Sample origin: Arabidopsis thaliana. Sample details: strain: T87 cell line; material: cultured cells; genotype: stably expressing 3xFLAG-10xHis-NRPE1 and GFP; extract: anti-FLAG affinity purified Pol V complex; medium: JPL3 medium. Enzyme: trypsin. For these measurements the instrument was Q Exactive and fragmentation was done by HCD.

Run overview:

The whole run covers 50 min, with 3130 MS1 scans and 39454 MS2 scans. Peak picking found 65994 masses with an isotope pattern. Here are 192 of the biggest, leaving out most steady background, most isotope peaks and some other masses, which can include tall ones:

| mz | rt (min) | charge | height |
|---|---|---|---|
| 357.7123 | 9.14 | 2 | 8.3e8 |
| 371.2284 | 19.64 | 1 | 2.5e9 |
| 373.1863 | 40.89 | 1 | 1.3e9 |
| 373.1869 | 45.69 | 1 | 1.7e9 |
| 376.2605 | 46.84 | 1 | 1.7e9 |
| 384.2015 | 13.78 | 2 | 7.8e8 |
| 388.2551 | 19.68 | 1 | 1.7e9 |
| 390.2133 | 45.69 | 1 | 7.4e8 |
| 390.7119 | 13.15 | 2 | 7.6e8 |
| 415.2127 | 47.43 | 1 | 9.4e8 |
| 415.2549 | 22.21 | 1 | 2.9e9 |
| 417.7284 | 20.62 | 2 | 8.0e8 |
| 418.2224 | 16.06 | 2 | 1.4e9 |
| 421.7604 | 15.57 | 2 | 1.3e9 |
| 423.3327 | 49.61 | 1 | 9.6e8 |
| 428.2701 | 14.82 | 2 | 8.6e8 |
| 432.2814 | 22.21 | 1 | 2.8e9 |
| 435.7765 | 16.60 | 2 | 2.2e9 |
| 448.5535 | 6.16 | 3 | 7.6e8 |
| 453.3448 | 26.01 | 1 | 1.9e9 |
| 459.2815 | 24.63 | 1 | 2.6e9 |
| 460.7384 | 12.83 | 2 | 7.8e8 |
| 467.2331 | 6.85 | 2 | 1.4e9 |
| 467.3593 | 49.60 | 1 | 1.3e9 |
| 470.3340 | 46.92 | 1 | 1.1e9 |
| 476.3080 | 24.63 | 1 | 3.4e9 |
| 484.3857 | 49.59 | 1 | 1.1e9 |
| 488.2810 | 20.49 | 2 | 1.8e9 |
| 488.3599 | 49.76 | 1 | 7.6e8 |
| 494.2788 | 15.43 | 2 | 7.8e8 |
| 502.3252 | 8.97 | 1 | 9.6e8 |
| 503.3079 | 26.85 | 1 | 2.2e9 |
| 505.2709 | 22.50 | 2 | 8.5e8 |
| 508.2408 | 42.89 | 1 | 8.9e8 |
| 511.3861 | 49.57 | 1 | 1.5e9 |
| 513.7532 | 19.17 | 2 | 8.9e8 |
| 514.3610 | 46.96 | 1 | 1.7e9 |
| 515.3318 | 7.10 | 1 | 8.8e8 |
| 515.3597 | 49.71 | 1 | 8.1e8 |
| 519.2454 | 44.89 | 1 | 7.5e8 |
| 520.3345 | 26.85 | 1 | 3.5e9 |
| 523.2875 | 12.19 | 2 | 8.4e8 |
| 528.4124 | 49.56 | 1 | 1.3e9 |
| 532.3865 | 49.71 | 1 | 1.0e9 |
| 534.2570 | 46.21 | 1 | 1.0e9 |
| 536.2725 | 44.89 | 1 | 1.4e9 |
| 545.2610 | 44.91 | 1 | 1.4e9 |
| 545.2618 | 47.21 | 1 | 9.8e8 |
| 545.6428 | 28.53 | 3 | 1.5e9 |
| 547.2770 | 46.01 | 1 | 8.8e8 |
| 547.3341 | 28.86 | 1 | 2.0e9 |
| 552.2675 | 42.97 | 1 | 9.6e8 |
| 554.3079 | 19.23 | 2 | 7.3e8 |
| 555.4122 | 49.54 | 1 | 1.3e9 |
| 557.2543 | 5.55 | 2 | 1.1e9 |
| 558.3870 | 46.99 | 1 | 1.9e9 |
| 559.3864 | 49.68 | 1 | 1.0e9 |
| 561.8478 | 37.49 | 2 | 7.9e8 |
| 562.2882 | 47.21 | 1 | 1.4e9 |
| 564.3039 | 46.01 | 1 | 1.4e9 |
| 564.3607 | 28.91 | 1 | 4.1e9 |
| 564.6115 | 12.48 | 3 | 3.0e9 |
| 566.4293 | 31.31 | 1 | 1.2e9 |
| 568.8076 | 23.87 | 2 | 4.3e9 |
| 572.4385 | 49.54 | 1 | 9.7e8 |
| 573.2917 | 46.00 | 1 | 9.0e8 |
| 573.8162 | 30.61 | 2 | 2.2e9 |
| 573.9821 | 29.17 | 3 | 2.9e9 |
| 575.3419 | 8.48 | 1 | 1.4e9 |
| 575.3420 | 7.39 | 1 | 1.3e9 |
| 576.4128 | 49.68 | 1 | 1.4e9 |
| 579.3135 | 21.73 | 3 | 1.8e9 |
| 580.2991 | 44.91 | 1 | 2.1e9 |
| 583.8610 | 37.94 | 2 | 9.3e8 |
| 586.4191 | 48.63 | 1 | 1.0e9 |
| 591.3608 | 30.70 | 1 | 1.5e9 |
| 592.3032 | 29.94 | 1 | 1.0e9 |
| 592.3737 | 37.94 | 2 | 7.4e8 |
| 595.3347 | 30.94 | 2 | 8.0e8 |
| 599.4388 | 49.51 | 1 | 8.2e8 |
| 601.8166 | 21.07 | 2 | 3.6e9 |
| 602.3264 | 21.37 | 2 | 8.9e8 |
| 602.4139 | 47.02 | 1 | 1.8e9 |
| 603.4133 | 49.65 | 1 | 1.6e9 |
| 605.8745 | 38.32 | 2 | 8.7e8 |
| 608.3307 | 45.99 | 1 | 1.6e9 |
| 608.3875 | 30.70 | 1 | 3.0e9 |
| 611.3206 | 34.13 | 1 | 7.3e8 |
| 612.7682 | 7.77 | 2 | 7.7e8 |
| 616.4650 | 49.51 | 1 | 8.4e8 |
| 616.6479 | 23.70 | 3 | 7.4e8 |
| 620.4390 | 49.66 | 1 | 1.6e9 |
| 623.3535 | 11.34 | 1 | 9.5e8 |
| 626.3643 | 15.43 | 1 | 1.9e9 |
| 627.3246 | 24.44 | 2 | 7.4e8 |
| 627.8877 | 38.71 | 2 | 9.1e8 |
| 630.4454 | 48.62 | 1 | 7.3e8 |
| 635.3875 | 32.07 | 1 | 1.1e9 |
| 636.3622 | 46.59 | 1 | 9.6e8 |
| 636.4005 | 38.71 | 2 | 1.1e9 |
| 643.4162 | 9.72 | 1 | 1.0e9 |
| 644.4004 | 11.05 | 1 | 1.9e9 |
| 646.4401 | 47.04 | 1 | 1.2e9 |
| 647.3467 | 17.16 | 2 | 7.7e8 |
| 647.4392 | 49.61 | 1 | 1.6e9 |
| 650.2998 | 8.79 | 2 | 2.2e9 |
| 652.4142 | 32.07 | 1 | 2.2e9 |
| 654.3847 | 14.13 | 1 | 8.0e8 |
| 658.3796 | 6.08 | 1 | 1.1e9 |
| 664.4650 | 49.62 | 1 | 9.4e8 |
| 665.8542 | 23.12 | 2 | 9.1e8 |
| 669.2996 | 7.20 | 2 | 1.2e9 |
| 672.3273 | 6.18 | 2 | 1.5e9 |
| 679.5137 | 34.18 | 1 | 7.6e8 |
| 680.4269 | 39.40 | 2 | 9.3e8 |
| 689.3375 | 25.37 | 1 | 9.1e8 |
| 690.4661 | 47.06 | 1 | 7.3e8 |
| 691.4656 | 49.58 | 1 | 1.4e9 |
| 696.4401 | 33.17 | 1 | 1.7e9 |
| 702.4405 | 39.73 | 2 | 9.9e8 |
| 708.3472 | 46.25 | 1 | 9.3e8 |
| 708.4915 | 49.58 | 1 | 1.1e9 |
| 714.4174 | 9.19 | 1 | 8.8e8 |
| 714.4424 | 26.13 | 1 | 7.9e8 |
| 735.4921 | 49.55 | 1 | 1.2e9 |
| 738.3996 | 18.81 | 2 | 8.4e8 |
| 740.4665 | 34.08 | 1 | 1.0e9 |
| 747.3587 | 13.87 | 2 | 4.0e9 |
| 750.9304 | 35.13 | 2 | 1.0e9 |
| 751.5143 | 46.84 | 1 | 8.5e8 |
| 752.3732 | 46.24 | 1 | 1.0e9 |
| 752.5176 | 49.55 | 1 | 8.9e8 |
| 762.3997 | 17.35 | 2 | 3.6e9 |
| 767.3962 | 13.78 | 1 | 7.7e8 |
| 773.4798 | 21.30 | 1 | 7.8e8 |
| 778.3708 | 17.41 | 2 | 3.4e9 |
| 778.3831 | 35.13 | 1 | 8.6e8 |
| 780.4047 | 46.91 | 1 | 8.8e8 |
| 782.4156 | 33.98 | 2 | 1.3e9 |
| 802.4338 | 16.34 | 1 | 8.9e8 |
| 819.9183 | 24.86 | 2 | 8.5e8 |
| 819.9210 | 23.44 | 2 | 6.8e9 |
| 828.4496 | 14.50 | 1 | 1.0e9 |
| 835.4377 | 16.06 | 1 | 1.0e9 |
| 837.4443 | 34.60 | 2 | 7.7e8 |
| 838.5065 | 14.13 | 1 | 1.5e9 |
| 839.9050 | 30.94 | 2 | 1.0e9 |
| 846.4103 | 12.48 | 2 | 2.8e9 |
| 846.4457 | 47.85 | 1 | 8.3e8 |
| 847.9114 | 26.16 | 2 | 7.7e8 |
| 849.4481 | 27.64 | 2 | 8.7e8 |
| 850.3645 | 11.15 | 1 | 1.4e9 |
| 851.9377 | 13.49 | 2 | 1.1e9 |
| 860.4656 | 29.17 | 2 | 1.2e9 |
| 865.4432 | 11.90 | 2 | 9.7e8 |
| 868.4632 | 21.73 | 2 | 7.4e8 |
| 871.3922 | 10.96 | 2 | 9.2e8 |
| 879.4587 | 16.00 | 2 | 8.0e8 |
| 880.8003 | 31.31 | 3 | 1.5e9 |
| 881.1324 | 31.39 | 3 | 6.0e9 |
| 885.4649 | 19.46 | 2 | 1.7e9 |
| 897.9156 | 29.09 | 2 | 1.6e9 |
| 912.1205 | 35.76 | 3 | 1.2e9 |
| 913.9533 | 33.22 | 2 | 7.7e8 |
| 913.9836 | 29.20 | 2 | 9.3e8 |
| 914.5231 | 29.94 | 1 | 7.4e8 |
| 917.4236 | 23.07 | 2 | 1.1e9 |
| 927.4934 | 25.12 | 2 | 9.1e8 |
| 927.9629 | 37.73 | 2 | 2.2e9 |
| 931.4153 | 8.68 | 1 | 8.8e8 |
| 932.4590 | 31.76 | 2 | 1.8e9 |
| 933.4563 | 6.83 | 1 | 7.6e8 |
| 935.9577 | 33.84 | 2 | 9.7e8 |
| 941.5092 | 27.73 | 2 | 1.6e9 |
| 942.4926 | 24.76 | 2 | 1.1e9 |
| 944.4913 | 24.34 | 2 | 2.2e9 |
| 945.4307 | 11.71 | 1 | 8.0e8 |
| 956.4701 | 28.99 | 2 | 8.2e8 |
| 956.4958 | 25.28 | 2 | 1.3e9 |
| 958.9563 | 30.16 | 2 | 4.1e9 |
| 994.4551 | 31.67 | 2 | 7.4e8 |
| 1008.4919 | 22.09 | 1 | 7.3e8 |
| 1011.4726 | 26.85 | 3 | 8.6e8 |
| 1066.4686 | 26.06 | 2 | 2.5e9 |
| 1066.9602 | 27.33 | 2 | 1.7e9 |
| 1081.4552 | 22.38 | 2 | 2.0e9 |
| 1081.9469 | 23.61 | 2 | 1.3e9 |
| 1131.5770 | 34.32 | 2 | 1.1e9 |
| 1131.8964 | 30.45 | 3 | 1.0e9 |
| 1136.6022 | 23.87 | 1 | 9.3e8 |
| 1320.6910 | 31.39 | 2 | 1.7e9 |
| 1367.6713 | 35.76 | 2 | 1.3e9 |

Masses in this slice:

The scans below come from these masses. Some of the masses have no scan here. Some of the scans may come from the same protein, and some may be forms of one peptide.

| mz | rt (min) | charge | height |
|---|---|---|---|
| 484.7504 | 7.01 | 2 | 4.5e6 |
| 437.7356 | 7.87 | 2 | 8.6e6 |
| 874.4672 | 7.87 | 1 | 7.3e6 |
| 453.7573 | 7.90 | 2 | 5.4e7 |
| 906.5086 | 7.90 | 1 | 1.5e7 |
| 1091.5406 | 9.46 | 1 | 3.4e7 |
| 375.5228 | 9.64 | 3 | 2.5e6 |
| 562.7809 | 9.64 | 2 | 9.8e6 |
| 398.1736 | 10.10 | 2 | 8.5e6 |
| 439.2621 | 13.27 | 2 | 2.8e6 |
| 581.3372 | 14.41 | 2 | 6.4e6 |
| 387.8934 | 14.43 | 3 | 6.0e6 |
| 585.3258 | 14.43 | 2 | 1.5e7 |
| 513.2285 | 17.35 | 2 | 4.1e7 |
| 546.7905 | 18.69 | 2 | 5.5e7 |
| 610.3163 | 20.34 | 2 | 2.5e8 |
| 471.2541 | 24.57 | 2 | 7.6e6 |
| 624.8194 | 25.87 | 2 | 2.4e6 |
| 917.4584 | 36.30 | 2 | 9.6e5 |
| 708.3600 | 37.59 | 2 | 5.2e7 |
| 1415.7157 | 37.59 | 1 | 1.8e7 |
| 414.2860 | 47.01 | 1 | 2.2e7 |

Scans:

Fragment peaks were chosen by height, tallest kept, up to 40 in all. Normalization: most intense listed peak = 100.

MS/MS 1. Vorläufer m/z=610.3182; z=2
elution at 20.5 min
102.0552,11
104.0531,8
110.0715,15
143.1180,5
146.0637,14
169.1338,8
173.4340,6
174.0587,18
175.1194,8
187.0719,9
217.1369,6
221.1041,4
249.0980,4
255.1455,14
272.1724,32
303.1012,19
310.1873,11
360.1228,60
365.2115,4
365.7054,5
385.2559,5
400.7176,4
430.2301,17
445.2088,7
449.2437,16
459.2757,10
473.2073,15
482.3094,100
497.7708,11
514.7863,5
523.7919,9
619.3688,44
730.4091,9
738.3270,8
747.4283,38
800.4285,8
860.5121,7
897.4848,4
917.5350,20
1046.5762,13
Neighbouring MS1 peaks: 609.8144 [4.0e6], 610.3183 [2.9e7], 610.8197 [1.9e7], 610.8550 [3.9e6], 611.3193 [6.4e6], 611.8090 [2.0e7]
Potential peptides:
- [Acetyl]-MEGIQHPIPR | 99%
Source protein: PHD finger protein ALFIN-LIKE 7 (AL7, Q8LA16)
What each peak is:
ion	m/z
y1+ +R	175.12
y2+ +P	272.17
y3+ +I	385.26
y4+ +P	482.31
y5+ +H	619.37
y5++	310.19
y6+ +Q	747.43
y7+ +I	860.51
y8+ +G	917.54
y9+ +E	1046.58
y9++	523.79
b1+ +[Acetyl]-M	174.06
b2+ +E	303.10
b3+ +G	360.12
b4+ +I	473.21
b6+ +QH	738.33
y2-NH3+	255.15
y6-NH3++	365.71
y9-H2O++	514.79
a1+	146.06
int EG	187.07
E immonium	102.06
M immonium	104.05
H immonium	110.07

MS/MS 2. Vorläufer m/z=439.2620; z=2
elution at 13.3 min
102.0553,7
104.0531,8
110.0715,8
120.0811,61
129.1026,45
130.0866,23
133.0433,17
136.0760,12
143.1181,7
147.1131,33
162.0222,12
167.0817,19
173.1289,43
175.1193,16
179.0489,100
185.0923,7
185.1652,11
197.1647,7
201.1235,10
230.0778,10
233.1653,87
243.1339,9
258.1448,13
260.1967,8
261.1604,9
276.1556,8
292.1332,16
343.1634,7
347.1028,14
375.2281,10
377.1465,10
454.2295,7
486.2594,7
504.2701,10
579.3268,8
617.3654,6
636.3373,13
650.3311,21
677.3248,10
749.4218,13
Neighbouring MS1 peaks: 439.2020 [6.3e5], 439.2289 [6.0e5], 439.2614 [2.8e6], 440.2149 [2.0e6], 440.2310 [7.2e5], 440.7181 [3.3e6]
Potential peptides:
- KIDNFLK | 98%
Source protein: Eukaryotic translation initiation factor 3 subunit M (F14P3.15, Q8W4A0)
What each peak is:
ion	m/z
y1+ +K	147.11
y2+ +L	260.20
y4++ +NF	261.16
y5+ +D	636.34
y6+ +I	749.42
y1-H2O+	129.10
y1-NH3+	130.09
b4-NH3+	454.23
int IDN	343.16
int DNF	377.15
F immonium	120.08

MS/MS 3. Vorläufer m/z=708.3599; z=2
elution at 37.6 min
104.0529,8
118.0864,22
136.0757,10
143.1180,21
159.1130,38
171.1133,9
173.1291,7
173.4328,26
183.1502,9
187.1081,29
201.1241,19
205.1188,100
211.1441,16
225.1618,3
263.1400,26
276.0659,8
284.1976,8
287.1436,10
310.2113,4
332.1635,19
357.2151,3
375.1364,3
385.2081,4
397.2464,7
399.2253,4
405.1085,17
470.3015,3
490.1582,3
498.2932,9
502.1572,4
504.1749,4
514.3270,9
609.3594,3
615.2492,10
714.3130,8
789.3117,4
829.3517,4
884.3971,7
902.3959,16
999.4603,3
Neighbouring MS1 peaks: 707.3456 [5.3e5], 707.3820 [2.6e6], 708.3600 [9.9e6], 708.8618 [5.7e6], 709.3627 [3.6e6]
Potential peptides:
- GILDVC[Carbamidomethyl]DEPLVSV | 99%
Source protein: Glyceraldehyde-3-phosphate dehydrogenase GAPA1, chloroplastic (GAPA1, P25856) (or a close relative)
What each peak is:
ion	m/z
y1+ +V	118.09
y2+ +S	205.12
y5+ +PLV	514.33
b2+ +GI	171.11
b3+ +L	284.20
b4+ +D	399.23
b5+ +V	498.29
b8+ +C[Carbamidomethyl]DE	902.40
y2-H2O+	187.11
a2+	143.12
a5+	470.30
int PL-CO	183.15
int PL	211.14
int C[Carbamidomethyl]D	276.07
int PLV	310.21
int DVC[Carbamidomethyl]	375.14
int PLVS	397.25
int C[Carbamidomethyl]DE	405.11
int DVC[Carbamidomethyl]D	490.16
int VC[Carbamidomethyl]DE	504.17

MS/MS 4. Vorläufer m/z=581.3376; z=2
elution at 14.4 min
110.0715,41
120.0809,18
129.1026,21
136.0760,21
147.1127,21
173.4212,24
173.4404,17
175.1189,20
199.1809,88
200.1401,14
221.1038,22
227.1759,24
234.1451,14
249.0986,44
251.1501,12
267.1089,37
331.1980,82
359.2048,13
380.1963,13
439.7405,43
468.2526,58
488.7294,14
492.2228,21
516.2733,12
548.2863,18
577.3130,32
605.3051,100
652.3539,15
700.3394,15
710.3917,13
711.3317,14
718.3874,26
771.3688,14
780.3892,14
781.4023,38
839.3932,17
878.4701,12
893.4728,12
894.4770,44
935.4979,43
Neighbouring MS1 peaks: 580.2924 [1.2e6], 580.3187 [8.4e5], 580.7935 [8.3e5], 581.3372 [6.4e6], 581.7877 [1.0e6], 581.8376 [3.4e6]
Potential peptides:
- LLGPAEHIPSK | 99%
Source protein: Ribosomal protein L25/Gln-tRNA synthetase, anti-codon-binding domain-containing protein (MUD21.12, Q9FKZ4)
What each peak is:
ion	m/z
y1+ +K	147.11
y2+ +S	234.15
y3+ +P	331.20
y6+ +EHI	710.39
y8+ +PA	878.47
y8++	439.74
y9+ +G	935.50
y9++	468.25
b2+ +LL	227.18
b7+	718.39
y1-H2O+	129.10
y10-NH3++	516.27
a2+	199.18
int EH-H2O	249.10
int HI	251.15
int EH	267.11
int EHI	380.20
int PAEHI	548.29
H immonium	110.07

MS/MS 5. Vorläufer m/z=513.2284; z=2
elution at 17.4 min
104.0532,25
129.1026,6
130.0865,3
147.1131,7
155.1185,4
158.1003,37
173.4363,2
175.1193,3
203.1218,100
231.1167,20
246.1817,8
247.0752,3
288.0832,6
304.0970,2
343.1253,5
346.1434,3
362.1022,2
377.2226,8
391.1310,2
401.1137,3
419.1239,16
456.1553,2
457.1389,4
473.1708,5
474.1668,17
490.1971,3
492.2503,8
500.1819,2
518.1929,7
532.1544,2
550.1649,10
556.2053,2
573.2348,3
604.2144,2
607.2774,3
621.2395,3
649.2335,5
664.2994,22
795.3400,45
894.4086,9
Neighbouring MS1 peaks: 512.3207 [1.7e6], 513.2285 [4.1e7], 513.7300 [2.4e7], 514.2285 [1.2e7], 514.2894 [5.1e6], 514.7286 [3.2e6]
Potential peptides:
- MVMGDDMVK | 99%
Source protein: Glyceraldehyde-3-phosphate dehydrogenase GAPA1, chloroplastic (GAPA1, P25856) (or a close relative)
What each peak is:
ion	m/z
y1+ +K	147.11
y2+ +V	246.18
y3+ +M	377.22
y4+ +D	492.25
y5+ +D	607.28
y6+ +G	664.30
y7+ +M	795.34
y8+ +V	894.41
b2+ +MV	231.12
b6+	649.23
y1-H2O+	129.10
y1-NH3+	130.09
a2+	203.12
a6+	621.24
int DM	247.08
int GDD	288.08
int MGD	304.10
int DMV	346.14
int DDM	362.10
int MGDD	419.12
M immonium	104.05

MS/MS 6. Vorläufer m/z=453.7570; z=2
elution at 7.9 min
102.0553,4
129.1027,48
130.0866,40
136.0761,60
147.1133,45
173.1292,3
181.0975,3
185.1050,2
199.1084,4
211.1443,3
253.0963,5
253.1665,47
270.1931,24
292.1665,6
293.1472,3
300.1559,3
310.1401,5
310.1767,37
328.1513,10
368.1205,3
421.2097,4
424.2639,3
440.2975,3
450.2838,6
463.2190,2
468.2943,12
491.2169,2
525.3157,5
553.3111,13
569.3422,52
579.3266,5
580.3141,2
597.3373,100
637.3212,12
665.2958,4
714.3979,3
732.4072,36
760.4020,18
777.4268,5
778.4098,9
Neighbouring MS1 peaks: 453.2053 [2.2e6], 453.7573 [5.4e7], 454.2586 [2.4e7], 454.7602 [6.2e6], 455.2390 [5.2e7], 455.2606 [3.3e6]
Potential peptides:
- LRPTEYK | 95%
Source protein: Large ribosomal subunit protein eL34y (RPL34B, Q9FE65)
What each peak is:
ion	m/z
y1+ +K	147.11
y2+ +Y	310.18
y5+ +PTE	637.32
b2+ +LR	270.19
b4+ +PT	468.29
b5+ +E	597.34
b6+ +Y	760.40
y1-H2O+	129.10
y1-NH3+	130.09
y2-H2O+	292.17
y2-NH3+	293.15
y3-H2O+	421.21
b2-NH3+	253.17
b4-H2O+	450.28
b5-H2O+	579.33
b5-NH3+	580.31
a4+	440.30
a5+	569.34
a6+	732.41
int PT-H2O	181.10
int PT	199.11
int PTE-H2O	310.14
int PTE	328.15
int PTEY	491.22
E immonium	102.06
Y immonium	136.08

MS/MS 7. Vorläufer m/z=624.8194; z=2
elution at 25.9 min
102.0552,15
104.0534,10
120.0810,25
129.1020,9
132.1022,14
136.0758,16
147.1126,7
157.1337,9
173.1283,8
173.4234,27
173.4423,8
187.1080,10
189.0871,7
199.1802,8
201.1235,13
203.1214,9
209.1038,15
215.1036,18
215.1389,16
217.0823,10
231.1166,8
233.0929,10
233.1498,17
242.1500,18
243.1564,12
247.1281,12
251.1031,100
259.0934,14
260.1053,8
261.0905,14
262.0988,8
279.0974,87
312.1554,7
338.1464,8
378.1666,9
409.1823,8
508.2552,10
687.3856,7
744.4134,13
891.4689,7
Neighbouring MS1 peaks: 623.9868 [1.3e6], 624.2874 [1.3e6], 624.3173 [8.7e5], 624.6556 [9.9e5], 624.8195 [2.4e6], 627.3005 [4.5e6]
Potential peptides:
- EEVFGPALC[Carbamidomethyl]VK | 90%
Source protein: Aminoaldehyde dehydrogenase ALDH10A9, peroxisomal (ALDH10A9, Q9STS1)
What each peak is:
ion	m/z
y1+ +K	147.11
y6+	687.39
y7+ +G	744.41
y8+ +F	891.47
b2+ +EE	259.09
y1-H2O+	129.10
a1+	102.06
F immonium	120.08

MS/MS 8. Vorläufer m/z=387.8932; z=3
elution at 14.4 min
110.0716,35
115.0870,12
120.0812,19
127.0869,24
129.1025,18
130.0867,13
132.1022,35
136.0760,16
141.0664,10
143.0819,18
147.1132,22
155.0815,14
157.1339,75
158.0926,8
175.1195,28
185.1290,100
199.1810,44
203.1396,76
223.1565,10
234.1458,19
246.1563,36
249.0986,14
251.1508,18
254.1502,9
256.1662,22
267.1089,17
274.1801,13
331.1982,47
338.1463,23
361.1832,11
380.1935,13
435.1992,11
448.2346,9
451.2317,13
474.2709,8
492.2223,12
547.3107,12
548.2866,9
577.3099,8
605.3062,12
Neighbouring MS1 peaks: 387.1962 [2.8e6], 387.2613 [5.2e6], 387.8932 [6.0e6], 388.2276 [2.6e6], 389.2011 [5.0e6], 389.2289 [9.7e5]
Same neutral mass as scan 4, at another charge and at about the same time. Shared peaks include scan 4's y1+, y2+ and y3+.
Potential peptides:
- LLGPAEHIPSK | 90%
Source protein: Ribosomal protein L25/Gln-tRNA synthetase, anti-codon-binding domain-containing protein (MUD21.12, Q9FKZ4)
What each peak is:
ion	m/z
y1+ +K	147.11
y2+ +S	234.15
y3+ +P	331.20
y1-H2O+	129.10
y1-NH3+	130.09
a2+	199.18
H immonium	110.07

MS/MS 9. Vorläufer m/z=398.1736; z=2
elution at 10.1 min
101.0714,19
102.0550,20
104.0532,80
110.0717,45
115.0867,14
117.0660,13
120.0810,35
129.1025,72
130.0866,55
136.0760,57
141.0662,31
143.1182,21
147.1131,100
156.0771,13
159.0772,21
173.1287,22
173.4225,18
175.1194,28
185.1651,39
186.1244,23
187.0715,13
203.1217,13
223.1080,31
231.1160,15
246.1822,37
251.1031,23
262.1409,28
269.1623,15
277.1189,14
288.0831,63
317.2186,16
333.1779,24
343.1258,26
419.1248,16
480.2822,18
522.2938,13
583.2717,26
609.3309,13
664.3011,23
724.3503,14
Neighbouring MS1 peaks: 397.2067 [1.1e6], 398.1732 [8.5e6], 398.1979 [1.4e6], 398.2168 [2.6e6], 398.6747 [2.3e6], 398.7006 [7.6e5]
Compared with scan 5, this peptide measures about 230.11 Da lighter. Shared peaks include that scan's y1+, y2+ and y6+. Moved by the same mass: that scan's b6+ to 419.12 (b4+ here).
Potential peptides:
- MGDDMVK | 95%
Source protein: Glyceraldehyde-3-phosphate dehydrogenase GAPA1, chloroplastic (GAPA1, P25856) (or a close relative)
What each peak is:
ion	m/z
y1+ +K	147.11
y2+ +V	246.18
y6+	664.30
b4+	419.12
y1-H2O+	129.10
y1-NH3+	130.09
int GDD	288.08
M immonium	104.05

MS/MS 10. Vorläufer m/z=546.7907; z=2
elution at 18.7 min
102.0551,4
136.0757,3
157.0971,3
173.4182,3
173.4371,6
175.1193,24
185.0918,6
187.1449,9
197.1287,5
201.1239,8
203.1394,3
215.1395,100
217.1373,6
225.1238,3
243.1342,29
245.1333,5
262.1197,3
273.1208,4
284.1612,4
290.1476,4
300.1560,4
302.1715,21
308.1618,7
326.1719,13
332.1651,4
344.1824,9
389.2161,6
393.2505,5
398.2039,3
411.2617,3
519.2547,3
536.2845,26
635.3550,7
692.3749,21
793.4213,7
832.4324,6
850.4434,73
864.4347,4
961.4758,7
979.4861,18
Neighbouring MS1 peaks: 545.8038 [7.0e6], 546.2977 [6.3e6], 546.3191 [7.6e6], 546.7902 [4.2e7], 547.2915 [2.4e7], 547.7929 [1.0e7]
Potential peptides:
- IEGTGVFVDR | 99%
Source protein: Glyceraldehyde-3-phosphate dehydrogenase GAPA1, chloroplastic (GAPA1, P25856) (or a close relative)
What each peak is:
ion	m/z
y1+ +R	175.12
y2+ +D	290.15
y3+ +V	389.22
y4+ +F	536.28
y5+ +V	635.36
y6+ +G	692.37
y7+ +T	793.42
y8+ +G	850.44
y9+ +E	979.49
b2+ +IE	243.13
b3+ +G	300.16
y2-NH3+	273.12
y4-NH3+	519.25
y8-H2O+	832.43
y9-H2O+	961.48
b2-H2O+	225.12
a2+	215.14
int GV	157.10
E immonium	102.06

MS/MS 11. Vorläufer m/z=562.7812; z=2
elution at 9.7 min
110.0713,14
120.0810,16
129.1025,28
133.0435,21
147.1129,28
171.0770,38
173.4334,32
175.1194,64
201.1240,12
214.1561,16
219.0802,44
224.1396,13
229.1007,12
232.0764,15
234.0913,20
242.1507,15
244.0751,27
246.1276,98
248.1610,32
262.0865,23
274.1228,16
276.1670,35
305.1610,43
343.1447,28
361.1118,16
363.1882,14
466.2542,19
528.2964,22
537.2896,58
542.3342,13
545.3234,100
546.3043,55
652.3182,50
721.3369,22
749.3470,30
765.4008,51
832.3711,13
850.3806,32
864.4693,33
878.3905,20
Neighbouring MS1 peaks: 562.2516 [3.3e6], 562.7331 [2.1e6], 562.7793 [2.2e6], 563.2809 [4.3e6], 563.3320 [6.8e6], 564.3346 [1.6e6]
Potential peptides:
- GLDHC[Carbamidomethyl]PGLQK | 90%
Source protein: Ribosomal protein L25/Gln-tRNA synthetase, anti-codon-binding domain-containing protein (MUD21.12, Q9FKZ4)
What each peak is:
ion	m/z
y1+ +K	147.11
y5+	542.33
b8+	850.38
y1-H2O+	129.10
b8-H2O+	832.37
H immonium	110.07
C(cam) immonium	133.04

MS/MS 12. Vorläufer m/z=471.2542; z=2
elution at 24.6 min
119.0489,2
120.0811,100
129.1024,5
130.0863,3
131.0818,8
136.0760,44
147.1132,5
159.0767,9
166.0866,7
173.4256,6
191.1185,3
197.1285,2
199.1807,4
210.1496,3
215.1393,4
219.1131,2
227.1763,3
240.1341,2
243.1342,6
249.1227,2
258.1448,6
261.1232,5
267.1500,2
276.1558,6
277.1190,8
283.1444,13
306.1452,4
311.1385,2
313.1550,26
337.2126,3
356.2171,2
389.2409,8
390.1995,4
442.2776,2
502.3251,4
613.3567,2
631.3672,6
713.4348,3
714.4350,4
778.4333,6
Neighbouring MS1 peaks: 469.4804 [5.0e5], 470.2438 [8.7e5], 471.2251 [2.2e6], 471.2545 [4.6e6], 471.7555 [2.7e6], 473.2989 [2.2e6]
Potential peptides:
- YFEILEK | 99%
Source protein: Probable pre-mRNA-splicing factor ATP-dependent RNA helicase DEAH3 (At2g47250, O22899)
What each peak is:
ion	m/z
y1+ +K	147.11
y2+ +E	276.16
y3+ +L	389.24
y4+ +I	502.33
y5+ +E	631.37
y6+ +F	778.43
b2+ +YF	311.14
y1-H2O+	129.10
y1-NH3+	130.09
y2-H2O+	258.14
y5-H2O+	613.36
a2+	283.14
int IL-CO	199.18
int EI-CO	215.14
int IL	227.18
int EI	243.13
int FE-CO	249.12
int FE	277.12
int EIL	356.22
F immonium	120.08
Y immonium	136.08

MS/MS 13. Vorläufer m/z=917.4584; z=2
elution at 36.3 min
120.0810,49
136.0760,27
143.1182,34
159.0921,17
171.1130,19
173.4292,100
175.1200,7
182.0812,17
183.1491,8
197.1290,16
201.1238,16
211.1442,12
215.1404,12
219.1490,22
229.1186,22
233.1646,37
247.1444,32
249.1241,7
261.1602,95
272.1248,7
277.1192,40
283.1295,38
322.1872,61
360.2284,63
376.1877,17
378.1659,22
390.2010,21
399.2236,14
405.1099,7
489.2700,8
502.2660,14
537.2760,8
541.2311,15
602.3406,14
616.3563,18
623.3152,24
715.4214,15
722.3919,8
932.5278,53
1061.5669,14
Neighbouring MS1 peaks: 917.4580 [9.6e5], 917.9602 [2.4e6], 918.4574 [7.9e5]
Relative to scan 3, this peptide measures about 418.20 Da heavier. Shared peaks include that scan's b2+ and b4+. Shifted by that mass: that scan's y2+ to 623.32 (y5+ here), y5+ to 932.53 (y8+ here).
Potential peptides:
- GILDVC[Carbamidomethyl]DEPLVSVDFR | 99%
Source protein: Glyceraldehyde-3-phosphate dehydrogenase GAPA1, chloroplastic (GAPA1, P25856) (or a close relative)
What each peak is:
ion	m/z
y1+ +R	175.12
y2+ +F	322.19
y5+ +SVD	623.32
y6+ +V	722.39
y8+ +PL	932.53
y9+ +E	1061.57
b2+ +GI	171.11
b4+ +LD	399.22
a2+	143.12
int C[Carbamidomethyl]DE	405.11
F immonium	120.08

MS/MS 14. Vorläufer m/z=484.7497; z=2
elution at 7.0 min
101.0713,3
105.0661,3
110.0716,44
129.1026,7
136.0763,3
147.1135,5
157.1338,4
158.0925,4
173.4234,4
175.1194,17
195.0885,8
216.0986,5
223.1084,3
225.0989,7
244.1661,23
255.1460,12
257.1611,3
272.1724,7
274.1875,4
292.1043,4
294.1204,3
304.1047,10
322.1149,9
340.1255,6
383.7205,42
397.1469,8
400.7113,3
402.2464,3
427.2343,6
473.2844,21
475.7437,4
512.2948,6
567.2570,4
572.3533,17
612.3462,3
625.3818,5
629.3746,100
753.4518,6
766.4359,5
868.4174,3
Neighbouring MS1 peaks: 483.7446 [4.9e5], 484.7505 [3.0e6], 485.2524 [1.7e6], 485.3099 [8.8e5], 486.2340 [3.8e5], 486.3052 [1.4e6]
Potential peptides:
- HSDALGNVR | 50%
Source protein: OCEL domain-containing protein (Q9LU30), if the peptide is right
What each peak is:
ion	m/z
y1+ +R	175.12
y2+ +V	274.19
y6+	629.37
b2+ +HS	225.10
b3+ +D	340.13
y1-NH3+	158.09
y2-NH3+	257.16
y6-NH3+	612.35
b3-H2O+	322.11
parent-H2O++	475.74
H immonium	110.07

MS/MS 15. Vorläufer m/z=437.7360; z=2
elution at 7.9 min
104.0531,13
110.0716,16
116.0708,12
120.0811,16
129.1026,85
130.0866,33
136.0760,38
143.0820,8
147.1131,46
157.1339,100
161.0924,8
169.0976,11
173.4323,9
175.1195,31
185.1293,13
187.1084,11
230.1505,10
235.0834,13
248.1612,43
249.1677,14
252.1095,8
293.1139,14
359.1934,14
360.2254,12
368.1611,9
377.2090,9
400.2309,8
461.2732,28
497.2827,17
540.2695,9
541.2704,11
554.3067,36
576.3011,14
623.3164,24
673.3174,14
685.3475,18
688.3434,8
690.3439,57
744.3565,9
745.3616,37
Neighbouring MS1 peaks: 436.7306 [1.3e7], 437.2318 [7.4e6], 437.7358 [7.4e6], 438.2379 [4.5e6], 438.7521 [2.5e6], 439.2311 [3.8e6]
Potential peptides:
- AINDTGGVK | 99%
Source protein: Glyceraldehyde-3-phosphate dehydrogenase GAPA1, chloroplastic (GAPA1, P25856)
What each peak is:
ion	m/z
y1+ +K	147.11
y4+ +GGV	360.23
y5+ +T	461.27
y6+ +D	576.30
y7+ +N	690.34
b2+ +AI	185.13
y1-H2O+	129.10
y1-NH3+	130.09
y7-NH3+	673.32
a2+	157.13

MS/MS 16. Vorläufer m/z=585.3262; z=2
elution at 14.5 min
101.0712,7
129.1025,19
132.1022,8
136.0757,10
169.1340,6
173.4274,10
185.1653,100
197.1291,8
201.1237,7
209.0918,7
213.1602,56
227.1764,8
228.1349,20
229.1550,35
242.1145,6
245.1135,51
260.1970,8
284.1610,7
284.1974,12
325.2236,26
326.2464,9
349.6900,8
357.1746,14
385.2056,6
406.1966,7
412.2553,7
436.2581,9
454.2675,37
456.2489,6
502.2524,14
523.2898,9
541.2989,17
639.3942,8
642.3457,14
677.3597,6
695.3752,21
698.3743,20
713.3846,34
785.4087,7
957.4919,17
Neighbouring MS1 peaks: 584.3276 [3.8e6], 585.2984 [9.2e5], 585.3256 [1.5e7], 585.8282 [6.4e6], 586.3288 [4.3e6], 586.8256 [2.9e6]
Potential peptides:
- IVATSPVKEPE | 99%
Source protein: Ribosomal protein L25/Gln-tRNA synthetase, anti-codon-binding domain-containing protein (MUD21.12, Q9FKZ4)
What each peak is:
ion	m/z
y2+ +PE	245.11
y4+ +KE	502.25
y6+ +PV	698.37
y6++	349.69
y7+ +S	785.41
y9+ +AT	957.49
b2+ +IV	213.16
b3+ +A	284.20
b5-H2O+	454.27
a2+	185.17
int PV-CO	169.13
int PV	197.13
int SPV	284.16
int PVK	325.22
int SPVK	412.26

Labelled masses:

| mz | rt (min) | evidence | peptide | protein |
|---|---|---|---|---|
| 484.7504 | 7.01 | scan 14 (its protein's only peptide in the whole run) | HSDALGNVR (only a guess) | OCEL domain-containing protein (Q9LU30), if the peptide is right (rests on one peptide) |
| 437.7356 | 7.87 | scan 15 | AINDTGGVK | GAPA1 |
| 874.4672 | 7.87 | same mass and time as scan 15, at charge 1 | AINDTGGVK | GAPA1 |
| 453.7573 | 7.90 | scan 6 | LRPTEYK | RPL34B |
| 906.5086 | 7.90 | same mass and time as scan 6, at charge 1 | LRPTEYK | RPL34B |
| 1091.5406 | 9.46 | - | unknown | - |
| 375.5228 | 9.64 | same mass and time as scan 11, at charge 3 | GLDHC[Carbamidomethyl]PGLQK | MUD21.12 |
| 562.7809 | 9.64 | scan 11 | GLDHC[Carbamidomethyl]PGLQK | MUD21.12 |
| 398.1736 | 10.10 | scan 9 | MGDDMVK | GAPA1 (or a close relative) |
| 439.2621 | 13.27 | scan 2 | KIDNFLK | F14P3.15 |
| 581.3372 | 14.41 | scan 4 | LLGPAEHIPSK | MUD21.12 |
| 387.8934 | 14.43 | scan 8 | LLGPAEHIPSK | MUD21.12 |
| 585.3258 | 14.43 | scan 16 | IVATSPVKEPE | MUD21.12 |
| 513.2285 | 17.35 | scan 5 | MVMGDDMVK | GAPA1 (or a close relative) |
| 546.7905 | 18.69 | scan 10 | IEGTGVFVDR | GAPA1 (or a close relative) |
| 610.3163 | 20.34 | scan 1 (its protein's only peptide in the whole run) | [Acetyl]-MEGIQHPIPR | AL7 (rests on one peptide) |
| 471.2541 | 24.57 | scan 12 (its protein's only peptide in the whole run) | YFEILEK | At2g47250 (rests on one peptide) |
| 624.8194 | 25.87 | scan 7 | EEVFGPALC[Carbamidomethyl]VK | ALDH10A9 |
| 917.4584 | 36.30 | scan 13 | GILDVC[Carbamidomethyl]DEPLVSVDFR | GAPA1 (or a close relative) |
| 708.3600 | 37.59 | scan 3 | GILDVC[Carbamidomethyl]DEPLVSV | GAPA1 (or a close relative) |
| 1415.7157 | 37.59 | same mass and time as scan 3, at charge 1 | GILDVC[Carbamidomethyl]DEPLVSV | GAPA1 (or a close relative) |
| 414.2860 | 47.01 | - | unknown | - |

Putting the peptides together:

- Scans 3, 5, 9, 10, 13 and 15: 6 peptides of Glyceraldehyde-3-phosphate dehydrogenase GAPA1, chloroplastic (GAPA1, P25856). These scans cover residues 92-100, 156-165, 332-347 and 361-369 of its 396 residues. 5 of the peptides could also come from a close relative.
- Scans 4, 8, 11 and 16: 3 peptides of Ribosomal protein L25/Gln-tRNA synthetase, anti-codon-binding domain-containing protein (MUD21.12, Q9FKZ4). These scans cover residues 164-173, 186-196 and 235-245 of its 249 residues.